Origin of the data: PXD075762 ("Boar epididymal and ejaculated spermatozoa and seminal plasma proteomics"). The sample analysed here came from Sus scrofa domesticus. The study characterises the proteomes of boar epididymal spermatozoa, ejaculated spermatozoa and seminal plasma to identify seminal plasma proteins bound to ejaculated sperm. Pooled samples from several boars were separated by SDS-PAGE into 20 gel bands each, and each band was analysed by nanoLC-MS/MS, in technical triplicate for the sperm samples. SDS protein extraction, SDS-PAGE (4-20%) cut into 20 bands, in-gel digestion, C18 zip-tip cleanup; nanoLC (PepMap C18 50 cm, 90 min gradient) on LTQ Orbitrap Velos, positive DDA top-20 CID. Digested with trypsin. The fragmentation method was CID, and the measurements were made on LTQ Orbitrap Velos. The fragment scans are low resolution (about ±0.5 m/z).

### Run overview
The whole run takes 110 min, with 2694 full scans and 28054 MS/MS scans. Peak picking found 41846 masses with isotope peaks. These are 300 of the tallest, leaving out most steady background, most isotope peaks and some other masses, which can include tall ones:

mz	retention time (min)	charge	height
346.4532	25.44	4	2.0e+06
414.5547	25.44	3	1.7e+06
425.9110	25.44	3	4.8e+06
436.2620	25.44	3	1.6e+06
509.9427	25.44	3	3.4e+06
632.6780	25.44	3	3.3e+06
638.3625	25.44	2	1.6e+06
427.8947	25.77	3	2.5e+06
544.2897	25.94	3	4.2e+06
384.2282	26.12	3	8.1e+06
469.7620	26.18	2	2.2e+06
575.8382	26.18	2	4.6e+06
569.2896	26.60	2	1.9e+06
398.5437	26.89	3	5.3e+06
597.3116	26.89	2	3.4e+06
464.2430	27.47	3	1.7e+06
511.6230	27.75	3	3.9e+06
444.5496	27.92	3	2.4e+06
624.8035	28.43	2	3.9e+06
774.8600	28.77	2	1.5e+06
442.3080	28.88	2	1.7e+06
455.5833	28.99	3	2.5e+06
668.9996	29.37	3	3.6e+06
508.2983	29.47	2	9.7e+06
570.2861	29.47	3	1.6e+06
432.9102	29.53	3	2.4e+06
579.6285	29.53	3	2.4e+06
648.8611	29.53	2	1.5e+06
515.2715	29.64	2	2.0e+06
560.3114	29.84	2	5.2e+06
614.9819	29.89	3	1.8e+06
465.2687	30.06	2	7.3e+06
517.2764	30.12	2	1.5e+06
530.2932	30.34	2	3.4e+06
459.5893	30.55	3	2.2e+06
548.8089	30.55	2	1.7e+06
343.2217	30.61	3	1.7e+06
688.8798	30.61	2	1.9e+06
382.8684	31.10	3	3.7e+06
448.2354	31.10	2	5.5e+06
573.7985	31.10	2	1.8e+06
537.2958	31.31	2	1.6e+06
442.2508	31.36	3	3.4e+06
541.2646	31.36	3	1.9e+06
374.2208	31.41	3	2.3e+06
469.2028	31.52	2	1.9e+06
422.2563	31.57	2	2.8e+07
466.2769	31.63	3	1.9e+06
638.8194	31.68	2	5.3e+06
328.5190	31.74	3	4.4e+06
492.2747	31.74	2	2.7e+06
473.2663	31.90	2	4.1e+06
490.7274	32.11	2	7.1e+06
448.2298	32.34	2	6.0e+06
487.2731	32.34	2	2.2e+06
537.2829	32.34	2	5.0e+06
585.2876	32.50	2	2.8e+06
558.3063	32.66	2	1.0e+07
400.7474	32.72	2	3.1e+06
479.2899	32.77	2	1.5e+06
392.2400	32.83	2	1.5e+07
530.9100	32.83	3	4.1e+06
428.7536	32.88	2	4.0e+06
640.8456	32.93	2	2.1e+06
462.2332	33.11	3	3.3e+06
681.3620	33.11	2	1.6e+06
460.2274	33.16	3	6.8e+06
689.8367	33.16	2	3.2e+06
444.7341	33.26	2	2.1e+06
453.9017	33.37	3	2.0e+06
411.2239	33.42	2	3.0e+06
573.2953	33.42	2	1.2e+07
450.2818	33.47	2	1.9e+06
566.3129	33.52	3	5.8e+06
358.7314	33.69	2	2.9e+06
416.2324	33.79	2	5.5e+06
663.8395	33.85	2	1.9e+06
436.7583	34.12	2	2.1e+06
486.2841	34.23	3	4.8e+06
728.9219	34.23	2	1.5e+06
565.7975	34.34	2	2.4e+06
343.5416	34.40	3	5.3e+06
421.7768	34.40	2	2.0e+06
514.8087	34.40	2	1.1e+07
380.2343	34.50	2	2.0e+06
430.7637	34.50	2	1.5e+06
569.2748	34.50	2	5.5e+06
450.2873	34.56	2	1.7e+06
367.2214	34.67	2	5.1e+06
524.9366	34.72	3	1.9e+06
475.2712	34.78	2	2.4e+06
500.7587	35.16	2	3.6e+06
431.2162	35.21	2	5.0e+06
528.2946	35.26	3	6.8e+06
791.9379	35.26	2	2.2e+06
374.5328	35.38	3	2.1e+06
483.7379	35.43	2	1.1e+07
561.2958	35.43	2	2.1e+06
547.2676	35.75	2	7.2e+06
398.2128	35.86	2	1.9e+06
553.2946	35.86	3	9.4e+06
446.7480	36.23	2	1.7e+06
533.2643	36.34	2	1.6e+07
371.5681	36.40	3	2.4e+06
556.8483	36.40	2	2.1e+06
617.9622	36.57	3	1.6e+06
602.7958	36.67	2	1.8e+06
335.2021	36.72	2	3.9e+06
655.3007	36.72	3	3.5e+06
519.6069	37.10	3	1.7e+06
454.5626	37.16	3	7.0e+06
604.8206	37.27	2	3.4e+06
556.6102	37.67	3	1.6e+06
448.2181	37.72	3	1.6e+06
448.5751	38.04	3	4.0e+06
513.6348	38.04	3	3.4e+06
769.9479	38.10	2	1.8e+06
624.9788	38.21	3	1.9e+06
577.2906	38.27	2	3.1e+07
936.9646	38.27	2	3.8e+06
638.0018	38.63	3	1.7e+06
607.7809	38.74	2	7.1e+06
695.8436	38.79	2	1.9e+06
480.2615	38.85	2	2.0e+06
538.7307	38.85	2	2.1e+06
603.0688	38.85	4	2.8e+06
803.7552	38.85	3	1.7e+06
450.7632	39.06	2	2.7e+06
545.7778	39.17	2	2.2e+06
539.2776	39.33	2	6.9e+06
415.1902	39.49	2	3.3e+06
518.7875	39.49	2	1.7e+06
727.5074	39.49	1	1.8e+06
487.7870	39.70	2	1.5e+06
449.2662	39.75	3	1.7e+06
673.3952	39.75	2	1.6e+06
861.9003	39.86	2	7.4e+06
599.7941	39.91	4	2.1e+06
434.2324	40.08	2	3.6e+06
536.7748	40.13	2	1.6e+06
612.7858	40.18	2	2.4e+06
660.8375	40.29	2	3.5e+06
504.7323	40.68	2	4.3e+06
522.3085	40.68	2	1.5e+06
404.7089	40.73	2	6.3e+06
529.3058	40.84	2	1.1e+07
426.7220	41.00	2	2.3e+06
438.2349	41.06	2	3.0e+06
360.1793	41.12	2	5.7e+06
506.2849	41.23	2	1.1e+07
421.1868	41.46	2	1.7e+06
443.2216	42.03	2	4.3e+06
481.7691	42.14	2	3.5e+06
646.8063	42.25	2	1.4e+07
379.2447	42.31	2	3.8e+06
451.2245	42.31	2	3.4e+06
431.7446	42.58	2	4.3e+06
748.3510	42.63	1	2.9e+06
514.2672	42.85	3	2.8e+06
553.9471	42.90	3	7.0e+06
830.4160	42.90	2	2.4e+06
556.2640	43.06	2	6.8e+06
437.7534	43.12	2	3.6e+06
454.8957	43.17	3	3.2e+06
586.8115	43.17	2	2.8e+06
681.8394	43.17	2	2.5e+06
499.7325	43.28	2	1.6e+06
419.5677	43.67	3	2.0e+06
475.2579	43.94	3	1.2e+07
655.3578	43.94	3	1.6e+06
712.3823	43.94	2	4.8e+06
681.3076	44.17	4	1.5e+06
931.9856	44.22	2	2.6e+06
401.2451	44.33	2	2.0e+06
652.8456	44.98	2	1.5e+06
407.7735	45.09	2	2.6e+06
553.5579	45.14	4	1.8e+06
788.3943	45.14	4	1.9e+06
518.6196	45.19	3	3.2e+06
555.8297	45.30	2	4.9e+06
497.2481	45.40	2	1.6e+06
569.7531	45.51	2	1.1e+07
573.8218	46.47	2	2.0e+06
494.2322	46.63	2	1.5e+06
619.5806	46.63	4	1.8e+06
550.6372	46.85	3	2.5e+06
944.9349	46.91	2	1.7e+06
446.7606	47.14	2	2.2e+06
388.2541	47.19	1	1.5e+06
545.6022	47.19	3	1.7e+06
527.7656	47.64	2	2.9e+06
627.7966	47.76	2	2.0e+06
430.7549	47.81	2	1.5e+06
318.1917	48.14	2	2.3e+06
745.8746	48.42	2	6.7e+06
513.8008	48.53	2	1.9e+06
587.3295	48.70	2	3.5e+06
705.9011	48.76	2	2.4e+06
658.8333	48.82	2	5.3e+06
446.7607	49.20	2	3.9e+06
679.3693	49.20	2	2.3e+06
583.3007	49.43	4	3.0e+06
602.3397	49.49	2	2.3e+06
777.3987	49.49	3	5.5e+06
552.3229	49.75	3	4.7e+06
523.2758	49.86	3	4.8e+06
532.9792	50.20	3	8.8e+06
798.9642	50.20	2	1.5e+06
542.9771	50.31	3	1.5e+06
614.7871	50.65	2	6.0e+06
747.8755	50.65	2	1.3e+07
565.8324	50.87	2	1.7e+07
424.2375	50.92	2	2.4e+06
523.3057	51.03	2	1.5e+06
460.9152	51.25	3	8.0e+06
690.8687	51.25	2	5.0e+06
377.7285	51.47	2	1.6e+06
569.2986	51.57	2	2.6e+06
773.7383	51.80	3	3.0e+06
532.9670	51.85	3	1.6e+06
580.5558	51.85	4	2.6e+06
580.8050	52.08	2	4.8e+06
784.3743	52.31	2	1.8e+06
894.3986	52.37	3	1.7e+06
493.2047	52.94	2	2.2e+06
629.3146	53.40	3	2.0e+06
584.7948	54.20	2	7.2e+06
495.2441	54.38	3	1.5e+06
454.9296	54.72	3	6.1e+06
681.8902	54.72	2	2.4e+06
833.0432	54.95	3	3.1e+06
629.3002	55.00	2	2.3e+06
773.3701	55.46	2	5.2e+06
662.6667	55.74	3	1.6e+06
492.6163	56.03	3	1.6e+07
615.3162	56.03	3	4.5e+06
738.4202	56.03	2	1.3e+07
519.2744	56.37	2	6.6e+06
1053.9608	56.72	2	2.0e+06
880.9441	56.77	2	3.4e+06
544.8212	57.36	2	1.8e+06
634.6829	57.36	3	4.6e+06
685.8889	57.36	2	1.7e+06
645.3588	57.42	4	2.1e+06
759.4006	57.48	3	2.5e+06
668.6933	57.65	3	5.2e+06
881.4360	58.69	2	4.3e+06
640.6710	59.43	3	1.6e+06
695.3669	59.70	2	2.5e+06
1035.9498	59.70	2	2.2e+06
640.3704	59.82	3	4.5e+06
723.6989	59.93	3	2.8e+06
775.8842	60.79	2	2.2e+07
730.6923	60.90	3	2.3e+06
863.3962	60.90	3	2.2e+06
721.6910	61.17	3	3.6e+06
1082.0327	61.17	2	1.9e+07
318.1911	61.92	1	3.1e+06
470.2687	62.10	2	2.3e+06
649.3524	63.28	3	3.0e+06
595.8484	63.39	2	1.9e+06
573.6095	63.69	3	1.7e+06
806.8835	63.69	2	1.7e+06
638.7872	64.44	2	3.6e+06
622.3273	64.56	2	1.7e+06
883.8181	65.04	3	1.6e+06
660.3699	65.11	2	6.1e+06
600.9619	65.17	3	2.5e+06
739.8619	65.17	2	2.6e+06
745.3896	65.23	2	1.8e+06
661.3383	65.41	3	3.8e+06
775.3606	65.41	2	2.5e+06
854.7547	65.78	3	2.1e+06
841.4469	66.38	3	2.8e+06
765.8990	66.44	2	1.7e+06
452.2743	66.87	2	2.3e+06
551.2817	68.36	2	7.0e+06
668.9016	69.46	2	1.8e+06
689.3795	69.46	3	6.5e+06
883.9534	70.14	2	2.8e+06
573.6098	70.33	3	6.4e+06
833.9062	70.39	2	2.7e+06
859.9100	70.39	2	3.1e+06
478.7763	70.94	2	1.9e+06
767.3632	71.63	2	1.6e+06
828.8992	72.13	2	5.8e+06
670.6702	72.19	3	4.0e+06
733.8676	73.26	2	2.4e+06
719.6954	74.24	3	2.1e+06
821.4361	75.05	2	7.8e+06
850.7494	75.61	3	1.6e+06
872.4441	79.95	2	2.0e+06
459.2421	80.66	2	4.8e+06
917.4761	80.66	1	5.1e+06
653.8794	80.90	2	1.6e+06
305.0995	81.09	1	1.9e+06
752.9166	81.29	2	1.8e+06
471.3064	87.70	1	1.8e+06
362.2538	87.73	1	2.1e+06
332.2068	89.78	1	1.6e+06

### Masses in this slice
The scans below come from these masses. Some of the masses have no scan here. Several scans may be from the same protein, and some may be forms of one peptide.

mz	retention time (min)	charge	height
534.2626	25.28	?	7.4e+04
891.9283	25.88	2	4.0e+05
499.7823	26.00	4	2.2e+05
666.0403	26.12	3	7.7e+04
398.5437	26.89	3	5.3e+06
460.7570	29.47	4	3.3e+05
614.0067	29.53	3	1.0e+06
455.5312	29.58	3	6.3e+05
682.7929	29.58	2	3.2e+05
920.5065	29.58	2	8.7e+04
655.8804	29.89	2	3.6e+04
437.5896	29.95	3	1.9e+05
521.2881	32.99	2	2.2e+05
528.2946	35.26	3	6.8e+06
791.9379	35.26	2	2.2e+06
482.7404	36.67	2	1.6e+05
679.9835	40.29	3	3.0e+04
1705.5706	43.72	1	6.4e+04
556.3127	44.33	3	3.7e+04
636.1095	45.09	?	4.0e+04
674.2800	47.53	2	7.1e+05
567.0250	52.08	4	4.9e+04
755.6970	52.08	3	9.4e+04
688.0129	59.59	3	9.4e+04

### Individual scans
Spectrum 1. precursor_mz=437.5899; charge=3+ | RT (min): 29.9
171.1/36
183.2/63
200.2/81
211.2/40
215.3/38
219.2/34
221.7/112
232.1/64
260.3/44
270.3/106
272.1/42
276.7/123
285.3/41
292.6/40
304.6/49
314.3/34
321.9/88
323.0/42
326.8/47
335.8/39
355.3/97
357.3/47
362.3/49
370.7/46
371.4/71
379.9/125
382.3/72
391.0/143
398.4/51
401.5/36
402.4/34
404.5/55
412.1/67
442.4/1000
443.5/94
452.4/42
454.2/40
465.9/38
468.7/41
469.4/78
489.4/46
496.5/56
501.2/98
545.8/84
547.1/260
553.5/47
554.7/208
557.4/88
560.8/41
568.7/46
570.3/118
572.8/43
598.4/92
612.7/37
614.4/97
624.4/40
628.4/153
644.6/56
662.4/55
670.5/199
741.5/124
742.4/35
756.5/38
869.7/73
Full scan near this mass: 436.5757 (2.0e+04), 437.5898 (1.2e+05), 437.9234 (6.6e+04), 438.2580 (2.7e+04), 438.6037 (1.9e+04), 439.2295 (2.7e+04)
Candidate sequences:
1. IREGTLAQPLGR: 0.99
From: L-fucose dehydrogenase (BCAT2, A0A8D0HX56)
Fragment matches: 200.2 = b3++ | 221.7 = y4++ | 270.3 = b2+ | 335.8 = b6++ | 442.4 = y4+ | 443.5 = y4+ isotope | 557.4 = b5+ | 570.3 = y5+ | 670.5 = b6+ | 741.5 = b7+ | 742.4 = b7+ isotope | 869.7 = b8+

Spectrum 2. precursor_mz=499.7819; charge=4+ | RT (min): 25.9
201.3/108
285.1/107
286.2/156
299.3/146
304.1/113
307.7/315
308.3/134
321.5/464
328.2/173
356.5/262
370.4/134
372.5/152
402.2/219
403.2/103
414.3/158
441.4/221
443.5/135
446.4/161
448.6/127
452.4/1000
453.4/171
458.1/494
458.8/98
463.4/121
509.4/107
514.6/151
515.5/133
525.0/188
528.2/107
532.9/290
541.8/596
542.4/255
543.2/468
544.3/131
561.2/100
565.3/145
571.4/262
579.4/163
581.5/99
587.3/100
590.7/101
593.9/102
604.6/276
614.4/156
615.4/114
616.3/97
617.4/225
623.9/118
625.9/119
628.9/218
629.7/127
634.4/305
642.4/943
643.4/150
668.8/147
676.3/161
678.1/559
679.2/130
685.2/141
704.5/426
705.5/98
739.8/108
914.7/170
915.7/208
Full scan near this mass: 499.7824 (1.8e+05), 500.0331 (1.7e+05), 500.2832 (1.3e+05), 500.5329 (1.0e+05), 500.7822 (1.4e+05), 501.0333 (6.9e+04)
Candidate sequences:
1. REKEVPTEIPLSSKPSAK: 0.99
From: Rho guanine nucleotide exchange factor 7 isoform e (A0A480W894)
Fragment matches: 286.2 = b2+ | 370.4 = b6++ | 402.2 = y4+ | 414.3 = b3+ | 452.4 = y13+++ | 458.1 = y9++ | 514.6 = y10++ | 541.8 = b9++ | 590.7 = b10++ | 614.4 = a5+ or y17+++ | 617.4 = y6+ | 642.4 = b5+ | 643.4 = b5+ isotope | 678.1 = y13++ | 704.5 = y7+ | 705.5 = y7+ isotope

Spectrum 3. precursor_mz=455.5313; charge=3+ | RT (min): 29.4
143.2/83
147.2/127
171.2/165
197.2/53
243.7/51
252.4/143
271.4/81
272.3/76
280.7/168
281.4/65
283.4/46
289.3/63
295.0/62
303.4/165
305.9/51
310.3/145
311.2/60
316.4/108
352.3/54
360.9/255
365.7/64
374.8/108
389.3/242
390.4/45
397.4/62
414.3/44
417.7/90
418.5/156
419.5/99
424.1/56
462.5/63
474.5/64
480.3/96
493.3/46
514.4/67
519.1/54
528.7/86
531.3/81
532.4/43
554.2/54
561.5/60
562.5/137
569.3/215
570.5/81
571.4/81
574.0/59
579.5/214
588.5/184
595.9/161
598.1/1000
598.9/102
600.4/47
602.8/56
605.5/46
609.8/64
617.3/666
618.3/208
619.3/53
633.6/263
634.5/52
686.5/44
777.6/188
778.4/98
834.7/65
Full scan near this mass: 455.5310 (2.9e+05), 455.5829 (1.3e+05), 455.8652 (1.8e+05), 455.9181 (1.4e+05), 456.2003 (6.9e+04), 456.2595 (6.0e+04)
Candidate sequences:
1. C[Carbamidomethyl]KELGC[Carbamidomethyl]C[Carbamidomethyl]FYK: 0.99
From: Rho guanine nucleotide exchange factor 7 isoform e (A0A480W894)
Fragment matches: 147.2 = y1+ | 289.3 = b2+ | 295.0 = b5++ | 310.3 = y2+ | 374.8 = b6++ | 389.3 = y5++ | 417.7 = y6++ | 474.5 = y7++ | 514.4 = b4-NH3+ | 528.7 = b8++ | 531.3 = b4+ | 588.5 = b5+ | 600.4 = y4-NH3+ | 617.3 = y4+ | 618.3 = y4+ isotope | 777.6 = y5+ | 778.4 = y5+ isotope

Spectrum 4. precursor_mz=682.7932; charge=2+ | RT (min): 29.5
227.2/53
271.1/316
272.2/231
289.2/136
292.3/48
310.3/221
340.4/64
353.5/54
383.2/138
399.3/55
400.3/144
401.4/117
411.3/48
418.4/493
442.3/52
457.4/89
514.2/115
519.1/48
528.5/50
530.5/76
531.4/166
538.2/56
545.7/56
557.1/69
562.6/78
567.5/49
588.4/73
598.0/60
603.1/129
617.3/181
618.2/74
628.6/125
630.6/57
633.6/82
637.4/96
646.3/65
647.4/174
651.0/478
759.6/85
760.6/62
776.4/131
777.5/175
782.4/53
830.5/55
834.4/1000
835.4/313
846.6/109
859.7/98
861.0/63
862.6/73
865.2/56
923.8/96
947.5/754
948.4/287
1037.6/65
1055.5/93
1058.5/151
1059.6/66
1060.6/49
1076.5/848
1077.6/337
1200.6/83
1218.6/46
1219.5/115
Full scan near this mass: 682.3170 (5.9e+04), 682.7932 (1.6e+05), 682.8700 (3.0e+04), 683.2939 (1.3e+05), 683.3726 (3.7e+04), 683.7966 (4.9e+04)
Same neutral mass as scan 3, at another charge and at about the same time. Shared peaks include scan 3's b2+, b4+, b5+, y2+, y4+ and y5+.
Candidate sequences:
1. C[Carbamidomethyl]KELGC[Carbamidomethyl]C[Carbamidomethyl]FYK: 0.99
From: Rho guanine nucleotide exchange factor 7 isoform e (A0A480W894)
Fragment matches: 271.1 = b2-H2O+ | 289.2 = b2+ | 292.3 = y2-H2O+ | 310.3 = y2+ | 400.3 = b3-H2O+ | 418.4 = b3+ | 457.4 = y3+ | 514.2 = b4-NH3+ | 531.4 = b4+ | 588.4 = b5+ | 603.1 = y9++ | 617.3 = y4+ | 618.2 = y4+ isotope | 777.5 = y5+ | 834.4 = y6+ | 835.4 = y6+ isotope | 947.5 = y7+ | 948.4 = y7+ isotope | 1037.6 = b8-H2O+ | 1055.5 = b8+ | 1058.5 = y8-H2O+ | 1076.5 = y8+ | 1077.6 = y8+ isotope | 1200.6 = b9-H2O+ | 1218.6 = b9+

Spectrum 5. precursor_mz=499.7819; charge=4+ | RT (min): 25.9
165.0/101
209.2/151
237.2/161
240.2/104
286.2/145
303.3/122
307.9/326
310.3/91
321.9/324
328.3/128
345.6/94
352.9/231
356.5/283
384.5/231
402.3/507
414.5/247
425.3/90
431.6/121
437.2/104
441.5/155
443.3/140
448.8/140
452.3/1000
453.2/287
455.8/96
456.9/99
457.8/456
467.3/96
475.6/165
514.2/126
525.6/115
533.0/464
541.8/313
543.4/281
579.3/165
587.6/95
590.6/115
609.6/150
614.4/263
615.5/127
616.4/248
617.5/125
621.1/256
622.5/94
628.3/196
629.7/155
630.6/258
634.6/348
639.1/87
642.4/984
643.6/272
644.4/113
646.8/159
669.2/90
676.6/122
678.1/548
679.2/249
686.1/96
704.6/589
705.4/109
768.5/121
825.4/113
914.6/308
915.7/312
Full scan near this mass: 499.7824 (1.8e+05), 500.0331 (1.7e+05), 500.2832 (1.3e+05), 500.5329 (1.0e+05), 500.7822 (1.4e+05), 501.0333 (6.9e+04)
The same precursor as scan 2 and at about the same time. The peaks in common include that scan's b9++, b10++, y4+, y6+, y7+, y9++, y13++ and y13+++.
Candidate sequences:
1. REKEVPTEIPLSSKPSAK: 0.99
From: Rho guanine nucleotide exchange factor 7 isoform e (A0A480W894)
Fragment matches: 286.2 = b2+ | 321.9 = b5++ | 352.9 = y7++ | 402.3 = y4+ | 452.3 = y13+++ | 457.8 = y9++ | 541.8 = b9++ | 543.4 = b4+ | 590.6 = b10++ | 614.4 = a5+ or y17+++ | 617.5 = y6+ | 629.7 = y12++ | 642.4 = b5+ | 643.6 = b5+ isotope | 678.1 = y13++ | 704.6 = y7+ | 705.4 = y7+ isotope | 914.6 = y9+

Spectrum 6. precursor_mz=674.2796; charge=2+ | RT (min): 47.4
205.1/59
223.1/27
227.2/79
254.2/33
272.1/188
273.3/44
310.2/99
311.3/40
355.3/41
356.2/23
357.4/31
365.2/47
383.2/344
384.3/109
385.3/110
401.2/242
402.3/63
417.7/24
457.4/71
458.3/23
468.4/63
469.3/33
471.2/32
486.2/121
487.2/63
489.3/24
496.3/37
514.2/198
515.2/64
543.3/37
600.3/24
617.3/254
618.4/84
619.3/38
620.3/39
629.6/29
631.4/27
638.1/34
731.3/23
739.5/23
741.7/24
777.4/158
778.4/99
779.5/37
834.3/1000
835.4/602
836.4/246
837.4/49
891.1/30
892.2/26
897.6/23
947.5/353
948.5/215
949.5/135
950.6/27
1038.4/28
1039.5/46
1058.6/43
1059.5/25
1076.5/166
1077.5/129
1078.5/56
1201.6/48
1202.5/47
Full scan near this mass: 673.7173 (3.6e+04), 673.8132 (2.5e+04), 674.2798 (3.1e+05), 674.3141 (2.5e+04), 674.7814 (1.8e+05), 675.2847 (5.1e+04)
Relative to scan 4, the neutral mass is about 17.03 Da lighter. Shared peaks include that scan's y2+, y3+, y4+, y5+, y6+, y7+ and y8+. Shifted by that mass: scan 4's b2+ to 272.1, b3+ to 401.2, b4+ to 514.2, b8+ to 1038.4, b9+ to 1201.6.
Candidate sequences:
1. C[Pyro-carbamidomethyl]KELGC[Carbamidomethyl]C[Carbamidomethyl]FYK: 0.75
2. other: 0.25
From: Rho guanine nucleotide exchange factor 7 isoform e (A0A480W894), if the peptide is right
Fragment matches: 254.2 = b2-H2O+ | 272.1 = b2+ | 310.2 = y2+ | 383.2 = b3-H2O+ | 401.2 = b3+ | 402.3 = b3+ isotope | 417.7 = y6++ | 457.4 = y3+ | 458.3 = y3+ isotope | 486.2 = a4+ | 496.3 = b4-H2O+ | 514.2 = b4+ | 515.2 = b4+ isotope | 543.3 = a5+ | 600.3 = y4-NH3+ | 617.3 = y4+ | 618.4 = y4+ isotope | 731.3 = b6+ | 777.4 = y5+ | 778.4 = y5+ isotope | 834.3 = y6+ | 835.4 = y6+ isotope | 947.5 = y7+ | 948.5 = y7+ isotope | 1038.4 = b8+ | 1058.6 = y8-H2O+ | 1076.5 = y8+ | 1077.5 = y8+ isotope | 1201.6 = b9+

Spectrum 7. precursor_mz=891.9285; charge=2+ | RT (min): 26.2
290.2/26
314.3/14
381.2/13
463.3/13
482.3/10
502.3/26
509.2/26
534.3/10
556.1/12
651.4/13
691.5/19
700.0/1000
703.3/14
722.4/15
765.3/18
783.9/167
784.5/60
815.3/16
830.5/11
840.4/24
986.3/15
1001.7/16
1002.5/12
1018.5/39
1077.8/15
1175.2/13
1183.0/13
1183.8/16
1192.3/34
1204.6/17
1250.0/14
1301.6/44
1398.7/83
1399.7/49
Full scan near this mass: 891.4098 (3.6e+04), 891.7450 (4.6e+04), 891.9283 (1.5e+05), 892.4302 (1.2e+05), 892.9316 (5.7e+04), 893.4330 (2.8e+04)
Candidate sequences:
1. SEPAPPGEQPASTASAASK: 0.99
From: a variant or close relative of Rho guanine nucleotide exchange factor 7 isoform e (A0A480W894)
Fragment matches: 463.3 = y5+ | 534.3 = y6+ | 700.0 = y15++ | 722.4 = y8+ | 783.9 = y17++ | 1018.5 = y11+ | 1301.6 = y14+ | 1398.7 = y15+ | 1399.7 = y15+ isotope

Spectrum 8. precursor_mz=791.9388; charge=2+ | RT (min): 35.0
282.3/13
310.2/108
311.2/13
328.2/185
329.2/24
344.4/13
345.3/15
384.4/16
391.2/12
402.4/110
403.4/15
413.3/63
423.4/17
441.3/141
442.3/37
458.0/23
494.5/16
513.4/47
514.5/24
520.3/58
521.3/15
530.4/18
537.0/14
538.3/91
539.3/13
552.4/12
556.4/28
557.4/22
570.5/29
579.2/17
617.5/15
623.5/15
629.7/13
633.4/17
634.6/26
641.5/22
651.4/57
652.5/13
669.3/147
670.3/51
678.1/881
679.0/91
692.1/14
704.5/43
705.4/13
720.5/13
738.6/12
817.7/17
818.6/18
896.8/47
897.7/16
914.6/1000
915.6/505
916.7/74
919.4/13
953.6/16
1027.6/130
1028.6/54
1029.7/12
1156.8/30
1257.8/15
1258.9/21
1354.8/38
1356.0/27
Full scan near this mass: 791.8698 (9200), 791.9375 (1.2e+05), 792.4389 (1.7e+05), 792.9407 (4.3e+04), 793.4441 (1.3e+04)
Against scan 2, this peptide measures about 413.24 Da lighter. The peaks in common include that scan's y4+, y7+, y9++ and y13++.
Candidate sequences:
1. EVPTEIPLSSKPSAK: 0.99
From: Rho guanine nucleotide exchange factor 7 isoform e (A0A480W894)
Fragment matches: 402.4 = y4+ | 403.4 = y4+ isotope | 458.0 = y9++ | 513.4 = y5-NH3+ | 530.4 = y5+ | 538.3 = b5-H2O+ | 539.3 = b5-H2O+ isotope | 556.4 = b5+ | 641.5 = a6+ | 651.4 = b6-H2O+ | 652.5 = b6-H2O+ isotope | 669.3 = b6+ | 670.3 = b6+ isotope | 678.1 = y13++ | 704.5 = y7+ | 705.4 = y7+ isotope | 914.6 = y9+ | 915.6 = y9+ isotope | 1027.6 = y10+ | 1028.6 = y10+ isotope | 1156.8 = y11+ | 1354.8 = y13+ | 1356.0 = y13+ isotope

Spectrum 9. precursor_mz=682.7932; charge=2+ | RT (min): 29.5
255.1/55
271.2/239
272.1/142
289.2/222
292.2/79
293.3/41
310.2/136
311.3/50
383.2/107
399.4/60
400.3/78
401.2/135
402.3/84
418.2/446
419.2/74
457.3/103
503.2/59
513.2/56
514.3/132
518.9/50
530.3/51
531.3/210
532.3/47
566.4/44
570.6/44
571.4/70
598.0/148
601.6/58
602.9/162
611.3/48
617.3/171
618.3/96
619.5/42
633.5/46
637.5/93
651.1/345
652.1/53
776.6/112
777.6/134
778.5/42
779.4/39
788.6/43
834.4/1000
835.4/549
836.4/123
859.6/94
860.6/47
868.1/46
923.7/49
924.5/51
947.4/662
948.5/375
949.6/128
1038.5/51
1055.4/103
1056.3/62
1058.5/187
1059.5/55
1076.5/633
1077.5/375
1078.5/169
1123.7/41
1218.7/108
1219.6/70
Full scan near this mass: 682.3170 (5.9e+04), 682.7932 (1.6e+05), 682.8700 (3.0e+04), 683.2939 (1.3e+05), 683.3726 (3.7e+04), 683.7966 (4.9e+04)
Same precursor as scan 4 and at about the same time. Shared peaks include that scan's b9+, y2+, y3+, y4+, y6+, y7+, y8+ and y9++.
Candidate sequences:
1. C[Carbamidomethyl]KELGC[Carbamidomethyl]C[Carbamidomethyl]FYK: 0.99
From: Rho guanine nucleotide exchange factor 7 isoform e (A0A480W894)
Fragment matches: 271.2 = b2-H2O+ | 289.2 = b2+ | 292.2 = y2-H2O+ | 310.2 = y2+ | 400.3 = b3-H2O+ | 401.2 = b3-NH3+ | 418.2 = b3+ | 419.2 = b3+ isotope | 457.3 = y3+ | 503.2 = a4+ | 513.2 = b4-H2O+ | 514.3 = b4-NH3+ | 531.3 = b4+ | 532.3 = b4+ isotope | 571.4 = b5-NH3+ | 602.9 = y9++ | 617.3 = y4+ | 834.4 = y6+ | 835.4 = y6+ isotope | 947.4 = y7+ | 948.5 = y7+ isotope | 1038.5 = b8-NH3+ | 1055.4 = b8+ | 1056.3 = b8+ isotope | 1058.5 = y8-H2O+ | 1076.5 = y8+ | 1077.5 = y8+ isotope | 1218.7 = b9+ | 1219.6 = b9+ isotope

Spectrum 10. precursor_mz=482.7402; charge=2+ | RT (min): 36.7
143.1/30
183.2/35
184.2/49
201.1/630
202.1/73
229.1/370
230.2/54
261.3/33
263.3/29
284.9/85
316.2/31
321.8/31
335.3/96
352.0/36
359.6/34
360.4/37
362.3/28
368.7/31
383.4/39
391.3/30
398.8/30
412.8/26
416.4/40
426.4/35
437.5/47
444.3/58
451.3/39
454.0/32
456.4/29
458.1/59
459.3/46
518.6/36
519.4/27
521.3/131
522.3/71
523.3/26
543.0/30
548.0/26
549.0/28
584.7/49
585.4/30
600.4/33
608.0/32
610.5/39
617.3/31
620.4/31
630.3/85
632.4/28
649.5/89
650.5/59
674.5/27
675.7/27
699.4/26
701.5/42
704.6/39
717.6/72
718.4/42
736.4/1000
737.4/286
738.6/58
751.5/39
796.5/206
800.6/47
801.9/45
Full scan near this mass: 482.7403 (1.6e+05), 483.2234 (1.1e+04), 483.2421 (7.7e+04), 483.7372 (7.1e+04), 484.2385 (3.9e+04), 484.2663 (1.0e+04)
Candidate sequences:
1. DISQWSTK: 0.99
From: Spermatogenesis associated 32 (A0A8D1KCP9)
Fragment matches: 201.1 = a2+ | 229.1 = b2+ | 316.2 = b3+ | 335.3 = y3+ | 426.4 = b4-H2O+ | 444.3 = b4+ | 521.3 = y4+ | 630.3 = b5+ | 632.4 = y5-NH3+ | 649.5 = y5+ | 699.4 = b6-H2O+ | 736.4 = y6+ | 737.4 = y6+ isotope

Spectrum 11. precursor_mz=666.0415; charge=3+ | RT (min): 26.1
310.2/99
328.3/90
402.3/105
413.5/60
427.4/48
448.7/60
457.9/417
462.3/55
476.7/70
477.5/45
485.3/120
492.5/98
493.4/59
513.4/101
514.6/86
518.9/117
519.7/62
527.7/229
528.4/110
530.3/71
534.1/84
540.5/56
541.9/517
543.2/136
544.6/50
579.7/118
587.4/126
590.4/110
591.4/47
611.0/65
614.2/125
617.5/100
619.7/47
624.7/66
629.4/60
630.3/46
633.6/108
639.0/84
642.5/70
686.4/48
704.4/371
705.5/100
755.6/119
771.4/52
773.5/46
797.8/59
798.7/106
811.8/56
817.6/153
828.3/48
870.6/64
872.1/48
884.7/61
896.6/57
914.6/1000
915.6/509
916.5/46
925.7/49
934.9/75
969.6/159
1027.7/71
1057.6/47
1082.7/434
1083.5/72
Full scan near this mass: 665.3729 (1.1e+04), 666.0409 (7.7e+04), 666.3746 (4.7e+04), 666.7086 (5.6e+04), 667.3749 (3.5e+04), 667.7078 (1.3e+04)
Same neutral mass as scan 2, in a different charge state and at about the same time. Recurring here: that scan's b5+, b9++, b10++, y4+, y6+, y7+ and y9++.
Candidate sequences:
1. REKEVPTEIPLSSKPSAK: 0.99
From: Rho guanine nucleotide exchange factor 7 isoform e (A0A480W894)
Fragment matches: 402.3 = y4+ | 457.9 = y9++ | 485.3 = b8++ or y14+++ | 513.4 = y5-NH3+ | 528.4 = y15+++ | 541.9 = b9++ | 590.4 = b10++ | 614.2 = y17+++ | 617.5 = y6+ | 629.4 = y12++ | 642.5 = b5+ | 704.4 = y7+ | 705.5 = y7+ isotope | 817.6 = y8+ | 896.6 = y9-H2O+ | 914.6 = y9+ | 915.6 = y9+ isotope | 925.7 = b17++ | 969.6 = b8+ | 1027.7 = y10+ | 1082.7 = b9+ | 1083.5 = b9+ isotope

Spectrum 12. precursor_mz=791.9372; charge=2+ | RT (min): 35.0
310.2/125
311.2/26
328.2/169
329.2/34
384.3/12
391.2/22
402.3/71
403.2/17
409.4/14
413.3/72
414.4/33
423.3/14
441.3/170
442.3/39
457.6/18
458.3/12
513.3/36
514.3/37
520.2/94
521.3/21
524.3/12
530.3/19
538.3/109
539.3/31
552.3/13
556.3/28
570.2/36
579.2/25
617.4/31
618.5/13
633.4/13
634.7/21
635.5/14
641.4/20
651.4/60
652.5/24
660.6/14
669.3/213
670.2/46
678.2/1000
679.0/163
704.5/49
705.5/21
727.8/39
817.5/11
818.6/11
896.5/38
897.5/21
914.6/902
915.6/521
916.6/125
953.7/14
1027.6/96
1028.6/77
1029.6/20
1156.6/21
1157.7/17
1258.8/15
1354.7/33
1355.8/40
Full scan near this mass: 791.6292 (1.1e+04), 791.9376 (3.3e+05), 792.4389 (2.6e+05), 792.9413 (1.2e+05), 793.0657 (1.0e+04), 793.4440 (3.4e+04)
Same precursor as scan 8 and at about the same time. Recurring here: that scan's b6+, y4+, y7+, y9+, y10+, y11+, y13+ and y13++.
Candidate sequences:
1. EVPTEIPLSSKPSAK: 0.99
From: Rho guanine nucleotide exchange factor 7 isoform e (A0A480W894)
Fragment matches: 402.3 = y4+ | 403.2 = y4+ isotope | 513.3 = y5-NH3+ | 514.3 = y10++ | 538.3 = b5-H2O+ | 556.3 = b5+ | 617.4 = y6+ | 618.5 = y6+ isotope | 641.4 = a6+ | 651.4 = b6-H2O+ | 652.5 = b6-H2O+ isotope | 669.3 = b6+ | 670.2 = b6+ isotope | 678.2 = y13++ | 704.5 = y7+ | 705.5 = y7+ isotope | 896.5 = y9-H2O+ | 914.6 = y9+ | 915.6 = y9+ isotope | 1027.6 = y10+ | 1028.6 = y10+ isotope | 1156.6 = y11+ | 1157.7 = y11+ isotope | 1354.7 = y13+

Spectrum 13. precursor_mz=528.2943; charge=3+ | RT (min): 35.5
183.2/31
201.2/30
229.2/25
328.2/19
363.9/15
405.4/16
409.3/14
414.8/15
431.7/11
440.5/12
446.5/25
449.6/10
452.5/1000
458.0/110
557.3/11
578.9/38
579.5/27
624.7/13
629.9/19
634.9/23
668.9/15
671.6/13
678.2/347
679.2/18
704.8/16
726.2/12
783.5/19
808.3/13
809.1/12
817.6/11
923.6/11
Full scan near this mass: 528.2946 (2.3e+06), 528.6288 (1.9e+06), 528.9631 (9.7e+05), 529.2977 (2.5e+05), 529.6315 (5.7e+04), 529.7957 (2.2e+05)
Compared with scan 2, this peptide measures about 413.24 Da lighter. Shared peaks include that scan's y9++, y13++ and y13+++. Shifted by that mass: scan 2's b5+ to 229.2 (b2+ here).
Candidate sequences:
1. EVPTEIPLSSKPSAK: 0.90
From: Rho guanine nucleotide exchange factor 7 isoform e (A0A480W894)
Fragment matches: 229.2 = b2+ | 452.5 = y13+++ | 458.0 = y9++ | 578.9 = y11++ | 678.2 = y13++

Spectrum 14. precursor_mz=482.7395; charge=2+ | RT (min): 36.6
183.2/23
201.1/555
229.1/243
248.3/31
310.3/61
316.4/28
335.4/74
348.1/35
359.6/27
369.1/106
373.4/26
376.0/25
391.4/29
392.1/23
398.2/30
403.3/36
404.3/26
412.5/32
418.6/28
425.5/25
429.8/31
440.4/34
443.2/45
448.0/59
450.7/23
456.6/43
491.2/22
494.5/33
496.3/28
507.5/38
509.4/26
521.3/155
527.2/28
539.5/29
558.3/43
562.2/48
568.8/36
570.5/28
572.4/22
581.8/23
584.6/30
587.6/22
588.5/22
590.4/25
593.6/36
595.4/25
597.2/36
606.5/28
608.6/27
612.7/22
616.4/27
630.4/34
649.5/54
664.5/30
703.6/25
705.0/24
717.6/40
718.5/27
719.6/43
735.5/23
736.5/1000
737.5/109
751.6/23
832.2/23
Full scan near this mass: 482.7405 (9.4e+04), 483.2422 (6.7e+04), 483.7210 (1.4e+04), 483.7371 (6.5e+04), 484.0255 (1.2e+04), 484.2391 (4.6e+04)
Same precursor as scan 10 and at about the same time. Shared peaks include that scan's b2+, b5+, y3+, y4+, y5+ and y6+.
Candidate sequences:
1. DISQWSTK: 0.99
From: Spermatogenesis associated 32 (A0A8D1KCP9)
Fragment matches: 201.1 = a2+ | 229.1 = b2+ | 248.3 = y2+ | 335.4 = y3+ | 369.1 = y6++ | 521.3 = y4+ | 630.4 = b5+ | 649.5 = y5+ | 736.5 = y6+ | 737.5 = y6+ isotope

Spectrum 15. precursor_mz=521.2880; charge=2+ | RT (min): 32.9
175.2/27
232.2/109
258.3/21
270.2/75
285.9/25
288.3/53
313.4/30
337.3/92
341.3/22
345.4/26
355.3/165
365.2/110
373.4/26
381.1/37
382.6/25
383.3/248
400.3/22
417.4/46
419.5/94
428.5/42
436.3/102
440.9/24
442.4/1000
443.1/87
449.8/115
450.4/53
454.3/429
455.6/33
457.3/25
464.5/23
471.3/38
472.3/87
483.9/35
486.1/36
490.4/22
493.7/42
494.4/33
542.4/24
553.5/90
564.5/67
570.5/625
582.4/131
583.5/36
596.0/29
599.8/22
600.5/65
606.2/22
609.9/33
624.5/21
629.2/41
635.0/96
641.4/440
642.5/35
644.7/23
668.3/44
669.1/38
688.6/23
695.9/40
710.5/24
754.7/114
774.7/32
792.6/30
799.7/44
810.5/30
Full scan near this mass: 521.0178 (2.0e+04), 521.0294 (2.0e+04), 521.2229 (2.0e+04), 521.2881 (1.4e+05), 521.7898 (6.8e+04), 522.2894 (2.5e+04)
Compared with scan 1, this peptide measures about 269.19 Da lighter. The peaks in common include that scan's y4+ and y5+. Shifted by that mass: that scan's b5+ to 288.3 (b3+ here), b7+ to 472.3 (b5+ here), b8+ to 600.5 (b6+ here).
Candidate sequences:
1. EGTLAQPLGR: 0.99
From: L-fucose dehydrogenase (BCAT2, A0A8D0HX56)
Fragment matches: 175.2 = y1+ | 232.2 = y2+ | 270.2 = b3-H2O+ | 288.3 = b3+ | 345.4 = y3+ | 373.4 = a4+ | 383.3 = b4-H2O+ | 419.5 = y8-H2O++ | 442.4 = y4+ | 454.3 = b5-H2O+ | 472.3 = b5+ | 553.5 = y5-NH3+ | 570.5 = y5+ | 582.4 = b6-H2O+ | 583.5 = b6-H2O+ isotope | 600.5 = b6+ | 641.4 = y6+ | 642.5 = y6+ isotope | 754.7 = y7+ | 792.6 = b8-H2O+ | 810.5 = b8+

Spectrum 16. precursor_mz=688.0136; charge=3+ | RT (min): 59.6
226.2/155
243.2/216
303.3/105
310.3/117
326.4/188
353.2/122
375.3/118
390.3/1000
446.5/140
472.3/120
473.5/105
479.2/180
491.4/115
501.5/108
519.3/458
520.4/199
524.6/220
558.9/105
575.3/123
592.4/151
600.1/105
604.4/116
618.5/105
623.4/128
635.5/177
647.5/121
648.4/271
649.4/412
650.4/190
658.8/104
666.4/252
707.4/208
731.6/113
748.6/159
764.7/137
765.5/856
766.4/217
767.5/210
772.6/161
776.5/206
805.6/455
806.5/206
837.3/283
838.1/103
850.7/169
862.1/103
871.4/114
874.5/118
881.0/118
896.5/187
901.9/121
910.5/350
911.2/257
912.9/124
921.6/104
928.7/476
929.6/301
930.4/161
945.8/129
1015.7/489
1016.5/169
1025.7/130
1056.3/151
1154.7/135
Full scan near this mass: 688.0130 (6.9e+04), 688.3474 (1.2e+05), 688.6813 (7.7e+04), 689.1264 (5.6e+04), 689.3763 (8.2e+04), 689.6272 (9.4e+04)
Candidate sequences:
1. NKPPDAPIDVSYVFESQR: 0.99
From: A-kinase anchoring protein 14 (AKAP14, A0A5G2R0D3)
Fragment matches: 226.2 = b2-NH3+ | 243.2 = b2+ | 303.3 = y2+ | 390.3 = y3+ | 519.3 = y4+ | 520.4 = y4+ isotope | 524.6 = b10++ | 558.9 = b11-H2O++ | 623.4 = b6+ | 648.4 = y5-H2O+ | 649.4 = b12++ | 666.4 = y5+ | 765.5 = y6+ | 766.4 = y6+ isotope | 772.6 = b14++ | 805.6 = a8+ | 837.3 = b15++ | 862.1 = y15++ | 910.5 = y16++ | 928.7 = y7+ | 929.6 = y7+ isotope | 1015.7 = y8+ | 1016.5 = y8+ isotope

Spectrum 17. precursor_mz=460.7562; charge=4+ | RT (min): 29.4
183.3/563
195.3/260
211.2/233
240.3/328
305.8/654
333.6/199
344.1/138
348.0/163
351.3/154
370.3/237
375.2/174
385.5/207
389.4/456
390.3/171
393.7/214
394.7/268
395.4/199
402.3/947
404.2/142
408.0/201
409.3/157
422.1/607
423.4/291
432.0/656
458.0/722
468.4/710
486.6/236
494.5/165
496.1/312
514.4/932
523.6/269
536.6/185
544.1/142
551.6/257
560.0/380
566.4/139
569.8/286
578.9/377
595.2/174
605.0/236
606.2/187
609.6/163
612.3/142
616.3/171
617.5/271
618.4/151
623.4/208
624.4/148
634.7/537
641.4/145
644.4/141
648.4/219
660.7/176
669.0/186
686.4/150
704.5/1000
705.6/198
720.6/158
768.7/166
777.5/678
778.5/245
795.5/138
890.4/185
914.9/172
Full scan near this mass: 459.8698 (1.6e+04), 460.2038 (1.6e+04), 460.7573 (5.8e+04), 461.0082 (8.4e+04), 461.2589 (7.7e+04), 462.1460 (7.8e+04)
Against scan 2, this peptide measures about 156.10 Da lighter. The peaks in common include that scan's y4+, y6+, y7+, y9++ and y10++.
Candidate sequences:
1. EKEVPTEIPLSSKPSAK: 0.99
From: Rho guanine nucleotide exchange factor 7 isoform e (A0A480W894)
Fragment matches: 240.3 = b2-H2O+ | 305.8 = y9+++ | 402.3 = y4+ | 409.3 = y8++ | 458.0 = y9++ | 468.4 = b4-H2O+ | 514.4 = y10++ | 566.4 = b5-NH3+ | 578.9 = y11++ | 617.5 = y6+ | 686.4 = y7-H2O+ | 704.5 = y7+ | 705.6 = y7+ isotope | 768.7 = b14++ | 795.5 = b7-H2O+

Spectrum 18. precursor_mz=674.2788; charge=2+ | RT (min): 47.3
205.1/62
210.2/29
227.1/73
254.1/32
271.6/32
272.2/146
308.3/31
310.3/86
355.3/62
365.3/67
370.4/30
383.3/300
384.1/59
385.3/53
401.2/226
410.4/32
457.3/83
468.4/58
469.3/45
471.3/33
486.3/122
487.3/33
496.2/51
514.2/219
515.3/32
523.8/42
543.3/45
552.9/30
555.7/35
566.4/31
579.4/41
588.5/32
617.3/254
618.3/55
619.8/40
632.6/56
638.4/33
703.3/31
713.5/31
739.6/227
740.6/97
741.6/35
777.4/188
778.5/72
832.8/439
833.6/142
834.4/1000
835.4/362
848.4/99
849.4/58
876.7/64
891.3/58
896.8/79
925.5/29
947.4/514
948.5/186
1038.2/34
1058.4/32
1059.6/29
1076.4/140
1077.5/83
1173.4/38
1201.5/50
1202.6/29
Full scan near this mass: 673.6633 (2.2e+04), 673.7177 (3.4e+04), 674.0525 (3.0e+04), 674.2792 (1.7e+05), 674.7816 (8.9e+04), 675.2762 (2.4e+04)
Relative to scan 4, this peptide measures about 17.03 Da lighter. Shared peaks include that scan's y2+, y3+, y4+, y5+, y6+, y7+ and y8+. Shifted by that mass: scan 4's b2+ to 272.2, b3+ to 401.2, b4+ to 514.2, b9+ to 1201.5.
Candidate sequences:
1. C[Pyro-carbamidomethyl]KELGC[Carbamidomethyl]C[Carbamidomethyl]FYK: 0.75
2. other: 0.25
From: Rho guanine nucleotide exchange factor 7 isoform e (A0A480W894), if the peptide is right
Fragment matches: 254.1 = b2-H2O+ | 272.2 = b2+ | 310.3 = y2+ | 383.3 = b3-H2O+ | 401.2 = b3+ | 457.3 = y3+ | 486.3 = a4+ | 496.2 = b4-H2O+ | 514.2 = b4+ | 515.3 = b4+ isotope | 543.3 = a5+ | 617.3 = y4+ | 618.3 = y4+ isotope | 703.3 = a6+ | 713.5 = b6-H2O+ | 777.4 = y5+ | 778.5 = y5+ isotope | 834.4 = y6+ | 835.4 = y6+ isotope | 891.3 = b7+ | 947.4 = y7+ | 948.5 = y7+ isotope | 1076.4 = y8+ | 1077.5 = y8+ isotope | 1201.5 = b9+ | 1202.6 = b9+ isotope

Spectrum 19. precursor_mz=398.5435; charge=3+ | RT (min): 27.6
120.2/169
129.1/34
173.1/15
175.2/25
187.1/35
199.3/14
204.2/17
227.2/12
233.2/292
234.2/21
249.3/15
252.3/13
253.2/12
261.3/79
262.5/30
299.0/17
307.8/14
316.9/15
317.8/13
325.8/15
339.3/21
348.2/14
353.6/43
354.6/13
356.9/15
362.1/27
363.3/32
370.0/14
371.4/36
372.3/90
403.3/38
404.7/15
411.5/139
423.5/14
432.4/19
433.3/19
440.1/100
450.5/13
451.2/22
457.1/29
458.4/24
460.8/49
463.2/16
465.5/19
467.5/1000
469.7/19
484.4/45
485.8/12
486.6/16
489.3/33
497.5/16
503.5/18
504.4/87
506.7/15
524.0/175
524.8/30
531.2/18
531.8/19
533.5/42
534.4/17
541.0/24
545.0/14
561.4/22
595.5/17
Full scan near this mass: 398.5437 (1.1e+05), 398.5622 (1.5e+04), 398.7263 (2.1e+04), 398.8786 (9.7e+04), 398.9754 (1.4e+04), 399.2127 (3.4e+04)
Candidate sequences: none found

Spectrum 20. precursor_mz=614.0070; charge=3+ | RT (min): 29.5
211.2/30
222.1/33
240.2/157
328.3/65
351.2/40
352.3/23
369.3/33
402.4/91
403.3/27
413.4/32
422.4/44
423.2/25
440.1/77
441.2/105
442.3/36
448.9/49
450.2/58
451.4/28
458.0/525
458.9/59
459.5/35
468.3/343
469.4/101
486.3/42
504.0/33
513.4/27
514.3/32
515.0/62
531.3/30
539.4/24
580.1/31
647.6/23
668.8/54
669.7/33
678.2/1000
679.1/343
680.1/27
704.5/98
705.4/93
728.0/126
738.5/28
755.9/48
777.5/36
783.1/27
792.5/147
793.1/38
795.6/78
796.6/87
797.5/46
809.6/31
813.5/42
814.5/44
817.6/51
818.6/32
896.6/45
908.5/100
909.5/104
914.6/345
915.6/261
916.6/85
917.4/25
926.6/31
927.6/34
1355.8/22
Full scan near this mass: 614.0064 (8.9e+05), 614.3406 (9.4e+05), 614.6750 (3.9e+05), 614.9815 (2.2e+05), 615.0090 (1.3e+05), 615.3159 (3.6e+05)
Same neutral mass as scan 17, in a different charge state and at about the same time. The peaks in common include that scan's y4+, y7+, y9++ and y10++.
Candidate sequences:
1. EKEVPTEIPLSSKPSAK: 0.90
From: Rho guanine nucleotide exchange factor 7 isoform e (A0A480W894)
Fragment matches: 240.2 = b2-H2O+ | 369.3 = b3-H2O+ | 402.4 = y4+ | 403.3 = y4+ isotope | 458.0 = y9++ | 468.3 = b4-H2O+ | 469.4 = b4-H2O+ isotope | 486.3 = b4+ | 513.4 = y5-NH3+ | 514.3 = y10++ | 678.2 = y13++ | 704.5 = y7+ | 796.6 = b7-NH3+ | 797.5 = b7-NH3+ isotope | 813.5 = b7+ | 817.6 = y8+ | 818.6 = y8+ isotope | 908.5 = b8-H2O+ | 909.5 = b8-NH3+ | 914.6 = y9+ | 926.6 = b8+

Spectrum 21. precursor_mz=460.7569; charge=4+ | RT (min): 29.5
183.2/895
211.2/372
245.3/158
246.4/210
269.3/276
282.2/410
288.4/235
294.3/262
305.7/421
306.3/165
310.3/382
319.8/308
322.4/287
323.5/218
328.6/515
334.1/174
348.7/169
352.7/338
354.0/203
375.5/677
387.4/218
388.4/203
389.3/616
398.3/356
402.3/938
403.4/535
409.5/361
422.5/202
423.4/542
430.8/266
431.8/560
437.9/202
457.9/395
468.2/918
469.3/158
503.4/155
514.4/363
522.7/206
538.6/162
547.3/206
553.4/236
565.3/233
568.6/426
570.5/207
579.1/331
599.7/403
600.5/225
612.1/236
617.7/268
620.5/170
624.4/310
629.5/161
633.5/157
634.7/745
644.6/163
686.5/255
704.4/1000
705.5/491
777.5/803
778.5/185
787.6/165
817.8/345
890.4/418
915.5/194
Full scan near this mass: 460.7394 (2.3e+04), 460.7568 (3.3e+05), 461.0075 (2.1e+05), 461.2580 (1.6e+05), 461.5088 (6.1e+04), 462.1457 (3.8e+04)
Same neutral mass as scan 20, at another charge and at about the same time. The peaks in common include that scan's y4+, y7+, y8+, y9++ and y10++.
Candidate sequences:
1. EKEVPTEIPLSSKPSAK: 0.99
From: Rho guanine nucleotide exchange factor 7 isoform e (A0A480W894)
Fragment matches: 387.4 = b3+ | 402.3 = y4+ | 409.5 = y8++ | 457.9 = y9++ | 514.4 = y10++ | 579.1 = y11++ | 617.7 = y6+ | 629.5 = y12++ | 686.5 = y7-H2O+ | 704.4 = y7+ | 705.5 = y7+ isotope | 817.8 = y8+

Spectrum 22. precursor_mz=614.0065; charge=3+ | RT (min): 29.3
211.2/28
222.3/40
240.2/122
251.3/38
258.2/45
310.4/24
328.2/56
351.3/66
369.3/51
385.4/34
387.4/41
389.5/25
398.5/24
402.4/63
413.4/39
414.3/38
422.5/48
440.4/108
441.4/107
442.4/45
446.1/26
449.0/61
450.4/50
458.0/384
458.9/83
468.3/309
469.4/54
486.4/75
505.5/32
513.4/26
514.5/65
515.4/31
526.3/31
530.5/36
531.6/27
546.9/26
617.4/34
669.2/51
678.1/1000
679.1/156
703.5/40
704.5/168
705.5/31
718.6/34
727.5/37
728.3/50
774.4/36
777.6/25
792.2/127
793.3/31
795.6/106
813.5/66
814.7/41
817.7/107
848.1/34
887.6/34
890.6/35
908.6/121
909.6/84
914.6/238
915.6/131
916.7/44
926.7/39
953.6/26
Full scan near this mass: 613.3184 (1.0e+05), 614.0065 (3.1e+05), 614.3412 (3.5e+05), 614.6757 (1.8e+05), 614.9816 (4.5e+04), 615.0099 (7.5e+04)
The same neutral mass as scan 21, in a different charge state and at about the same time. Recurring here: that scan's b3+, y4+, y6+, y7+, y8+, y9++ and y10++.
Candidate sequences:
1. EKEVPTEIPLSSKPSAK: 0.99
From: Rho guanine nucleotide exchange factor 7 isoform e (A0A480W894)
Fragment matches: 240.2 = b2-H2O+ | 258.2 = b2+ | 369.3 = b3-H2O+ | 387.4 = b3+ | 402.4 = y4+ | 458.0 = y9++ | 468.3 = b4-H2O+ | 486.4 = b4+ | 514.5 = y10++ | 530.5 = y5+ | 617.4 = y6+ | 678.1 = y13++ | 704.5 = y7+ | 705.5 = y7+ isotope | 727.5 = y14++ | 792.2 = y15++ | 813.5 = b7+ | 814.7 = b7+ isotope | 817.7 = y8+ | 908.6 = b8-H2O+ | 909.6 = b8-H2O+ isotope | 914.6 = y9+ | 915.6 = y9+ isotope | 926.7 = b8+

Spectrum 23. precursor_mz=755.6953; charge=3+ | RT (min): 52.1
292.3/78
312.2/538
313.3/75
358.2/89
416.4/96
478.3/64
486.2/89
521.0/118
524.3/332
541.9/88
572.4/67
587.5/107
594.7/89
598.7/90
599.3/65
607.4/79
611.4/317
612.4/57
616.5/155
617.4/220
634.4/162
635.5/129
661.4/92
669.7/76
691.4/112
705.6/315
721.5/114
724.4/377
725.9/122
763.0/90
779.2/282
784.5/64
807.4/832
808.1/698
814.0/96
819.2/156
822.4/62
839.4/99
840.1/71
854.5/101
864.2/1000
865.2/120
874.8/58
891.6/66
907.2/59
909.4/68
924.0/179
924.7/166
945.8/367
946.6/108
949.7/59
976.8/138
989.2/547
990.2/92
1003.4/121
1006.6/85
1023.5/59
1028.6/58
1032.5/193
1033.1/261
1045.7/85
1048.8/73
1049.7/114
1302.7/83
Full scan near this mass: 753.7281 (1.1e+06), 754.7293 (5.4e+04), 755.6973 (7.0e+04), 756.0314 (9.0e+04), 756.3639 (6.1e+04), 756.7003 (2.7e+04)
Candidate sequences:
1. SNSSYLGFAEEEKVLSPDHR: 0.99
From: Spermatogenesis associated 32 (A0A8D1KCP9)
Fragment matches: 312.2 = y2+ | 358.2 = b4-H2O+ | 524.3 = y4+ | 611.4 = y5+ | 612.4 = y5+ isotope | 634.4 = b6-H2O+ | 691.4 = b7-H2O+ | 705.6 = y12++ | 724.4 = y6+ | 779.2 = y13++ | 807.4 = y14++ | 819.2 = b15-H2O++ | 839.4 = b8-NH3+ | 864.2 = y15++ | 909.4 = b9-H2O+ | 945.8 = y16++ | 989.2 = y17++ | 1023.5 = y18-H2O++ | 1032.5 = y18++

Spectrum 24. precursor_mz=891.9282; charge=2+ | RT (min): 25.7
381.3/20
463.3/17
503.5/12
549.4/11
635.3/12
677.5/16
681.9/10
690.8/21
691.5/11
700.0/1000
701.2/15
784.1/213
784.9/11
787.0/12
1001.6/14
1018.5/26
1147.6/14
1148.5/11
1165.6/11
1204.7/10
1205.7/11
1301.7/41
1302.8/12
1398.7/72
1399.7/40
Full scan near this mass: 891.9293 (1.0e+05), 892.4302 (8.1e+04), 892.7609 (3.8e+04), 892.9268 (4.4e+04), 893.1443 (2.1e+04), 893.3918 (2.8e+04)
The same precursor as scan 7 and at about the same time. The peaks in common include that scan's y11+, y14+, y15+, y15++ and y17++.
Candidate sequences:
1. SEPAPPGEQPASTASAASK: 0.90
From: a variant or close relative of Rho guanine nucleotide exchange factor 7 isoform e (A0A480W894)
Fragment matches: 635.3 = y7+ | 690.8 = y15-H2O++ | 700.0 = y15++ | 784.1 = y17++ | 1018.5 = y11+ | 1301.7 = y14+ | 1398.7 = y15+ | 1399.7 = y15+ isotope

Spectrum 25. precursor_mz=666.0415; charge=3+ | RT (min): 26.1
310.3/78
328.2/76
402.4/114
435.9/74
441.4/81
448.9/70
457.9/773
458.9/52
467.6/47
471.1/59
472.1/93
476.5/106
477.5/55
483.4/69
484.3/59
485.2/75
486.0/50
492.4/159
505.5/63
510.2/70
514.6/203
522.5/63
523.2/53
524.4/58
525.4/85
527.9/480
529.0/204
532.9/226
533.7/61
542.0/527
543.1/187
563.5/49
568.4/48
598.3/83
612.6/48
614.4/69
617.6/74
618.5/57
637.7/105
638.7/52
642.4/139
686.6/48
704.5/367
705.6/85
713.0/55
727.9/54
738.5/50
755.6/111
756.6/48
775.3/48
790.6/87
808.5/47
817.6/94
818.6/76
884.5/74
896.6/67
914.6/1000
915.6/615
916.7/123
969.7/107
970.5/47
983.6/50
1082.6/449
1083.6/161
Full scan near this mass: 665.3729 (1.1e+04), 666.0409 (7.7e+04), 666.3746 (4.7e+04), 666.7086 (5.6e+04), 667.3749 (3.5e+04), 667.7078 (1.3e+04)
The same precursor as scan 11 and at about the same time. Shared peaks include scan 11's b8+, b9+, b9++, y4+, y7+, y8+, y9+ and y9++.
Candidate sequences:
1. REKEVPTEIPLSSKPSAK: 0.90
From: Rho guanine nucleotide exchange factor 7 isoform e (A0A480W894)
Fragment matches: 402.4 = y4+ | 457.9 = y9++ | 514.6 = y10++ | 525.4 = b4-H2O+ | 532.9 = b9-H2O++ | 542.0 = b9++ | 642.4 = b5+ | 704.5 = y7+ | 705.6 = y7+ isotope | 817.6 = y8+ | 896.6 = y9-H2O+ | 914.6 = y9+ | 915.6 = y9+ isotope | 969.7 = b8+ | 970.5 = b8+ isotope | 1082.6 = b9+ | 1083.6 = b9+ isotope

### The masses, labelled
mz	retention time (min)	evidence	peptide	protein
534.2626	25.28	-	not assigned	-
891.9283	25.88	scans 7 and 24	SEPAPPGEQPASTASAASK	a variant or close relative of Rho guanine nucleotide exchange factor 7 isoform e (A0A480W894)
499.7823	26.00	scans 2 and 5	REKEVPTEIPLSSKPSAK	Rho guanine nucleotide exchange factor 7 isoform e (A0A480W894)
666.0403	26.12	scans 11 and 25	REKEVPTEIPLSSKPSAK	Rho guanine nucleotide exchange factor 7 isoform e (A0A480W894)
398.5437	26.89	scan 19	not assigned	-
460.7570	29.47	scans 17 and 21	EKEVPTEIPLSSKPSAK	Rho guanine nucleotide exchange factor 7 isoform e (A0A480W894)
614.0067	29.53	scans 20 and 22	EKEVPTEIPLSSKPSAK	Rho guanine nucleotide exchange factor 7 isoform e (A0A480W894)
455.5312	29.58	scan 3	C[Carbamidomethyl]KELGC[Carbamidomethyl]C[Carbamidomethyl]FYK	Rho guanine nucleotide exchange factor 7 isoform e (A0A480W894)
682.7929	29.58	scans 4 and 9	C[Carbamidomethyl]KELGC[Carbamidomethyl]C[Carbamidomethyl]FYK	Rho guanine nucleotide exchange factor 7 isoform e (A0A480W894)
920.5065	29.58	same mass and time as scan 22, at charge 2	EKEVPTEIPLSSKPSAK	Rho guanine nucleotide exchange factor 7 isoform e (A0A480W894)
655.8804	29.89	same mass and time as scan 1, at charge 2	IREGTLAQPLGR	BCAT2
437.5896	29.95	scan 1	IREGTLAQPLGR	BCAT2
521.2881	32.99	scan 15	EGTLAQPLGR	BCAT2
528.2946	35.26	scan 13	EVPTEIPLSSKPSAK	Rho guanine nucleotide exchange factor 7 isoform e (A0A480W894)
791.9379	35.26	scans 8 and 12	EVPTEIPLSSKPSAK	Rho guanine nucleotide exchange factor 7 isoform e (A0A480W894)
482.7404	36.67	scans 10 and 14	DISQWSTK	Spermatogenesis associated 32 (A0A8D1KCP9)
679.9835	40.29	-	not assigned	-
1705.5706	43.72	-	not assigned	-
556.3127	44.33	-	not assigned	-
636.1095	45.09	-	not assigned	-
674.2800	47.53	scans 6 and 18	C[Pyro-carbamidomethyl]KELGC[Carbamidomethyl]C[Carbamidomethyl]FYK (uncertain)	Rho guanine nucleotide exchange factor 7 isoform e (A0A480W894), if the peptide is right
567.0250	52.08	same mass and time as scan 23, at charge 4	SNSSYLGFAEEEKVLSPDHR	Spermatogenesis associated 32 (A0A8D1KCP9)
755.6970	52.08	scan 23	SNSSYLGFAEEEKVLSPDHR	Spermatogenesis associated 32 (A0A8D1KCP9)
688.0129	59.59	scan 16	NKPPDAPIDVSYVFESQR	AKAP14

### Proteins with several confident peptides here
- Scans 1 and 15: 2 peptides of L-fucose dehydrogenase (BCAT2, A0A8D0HX56). These scans cover residues 206-217 of its 270 residues.
- Scans 2, 3, 4, 5, 7, 8, 9, 11, 12, 13, 17, 20, 21, 22, 24 and 25: 5 peptides of Rho guanine nucleotide exchange factor 7 isoform e (A0A480W894) or of its close relatives. Scans 6 and 18 may belong here too.
- Scans 10, 14 and 23: 2 peptides of Spermatogenesis associated 32 (A0A8D1KCP9). These scans cover residues 82-109 of its 338 residues.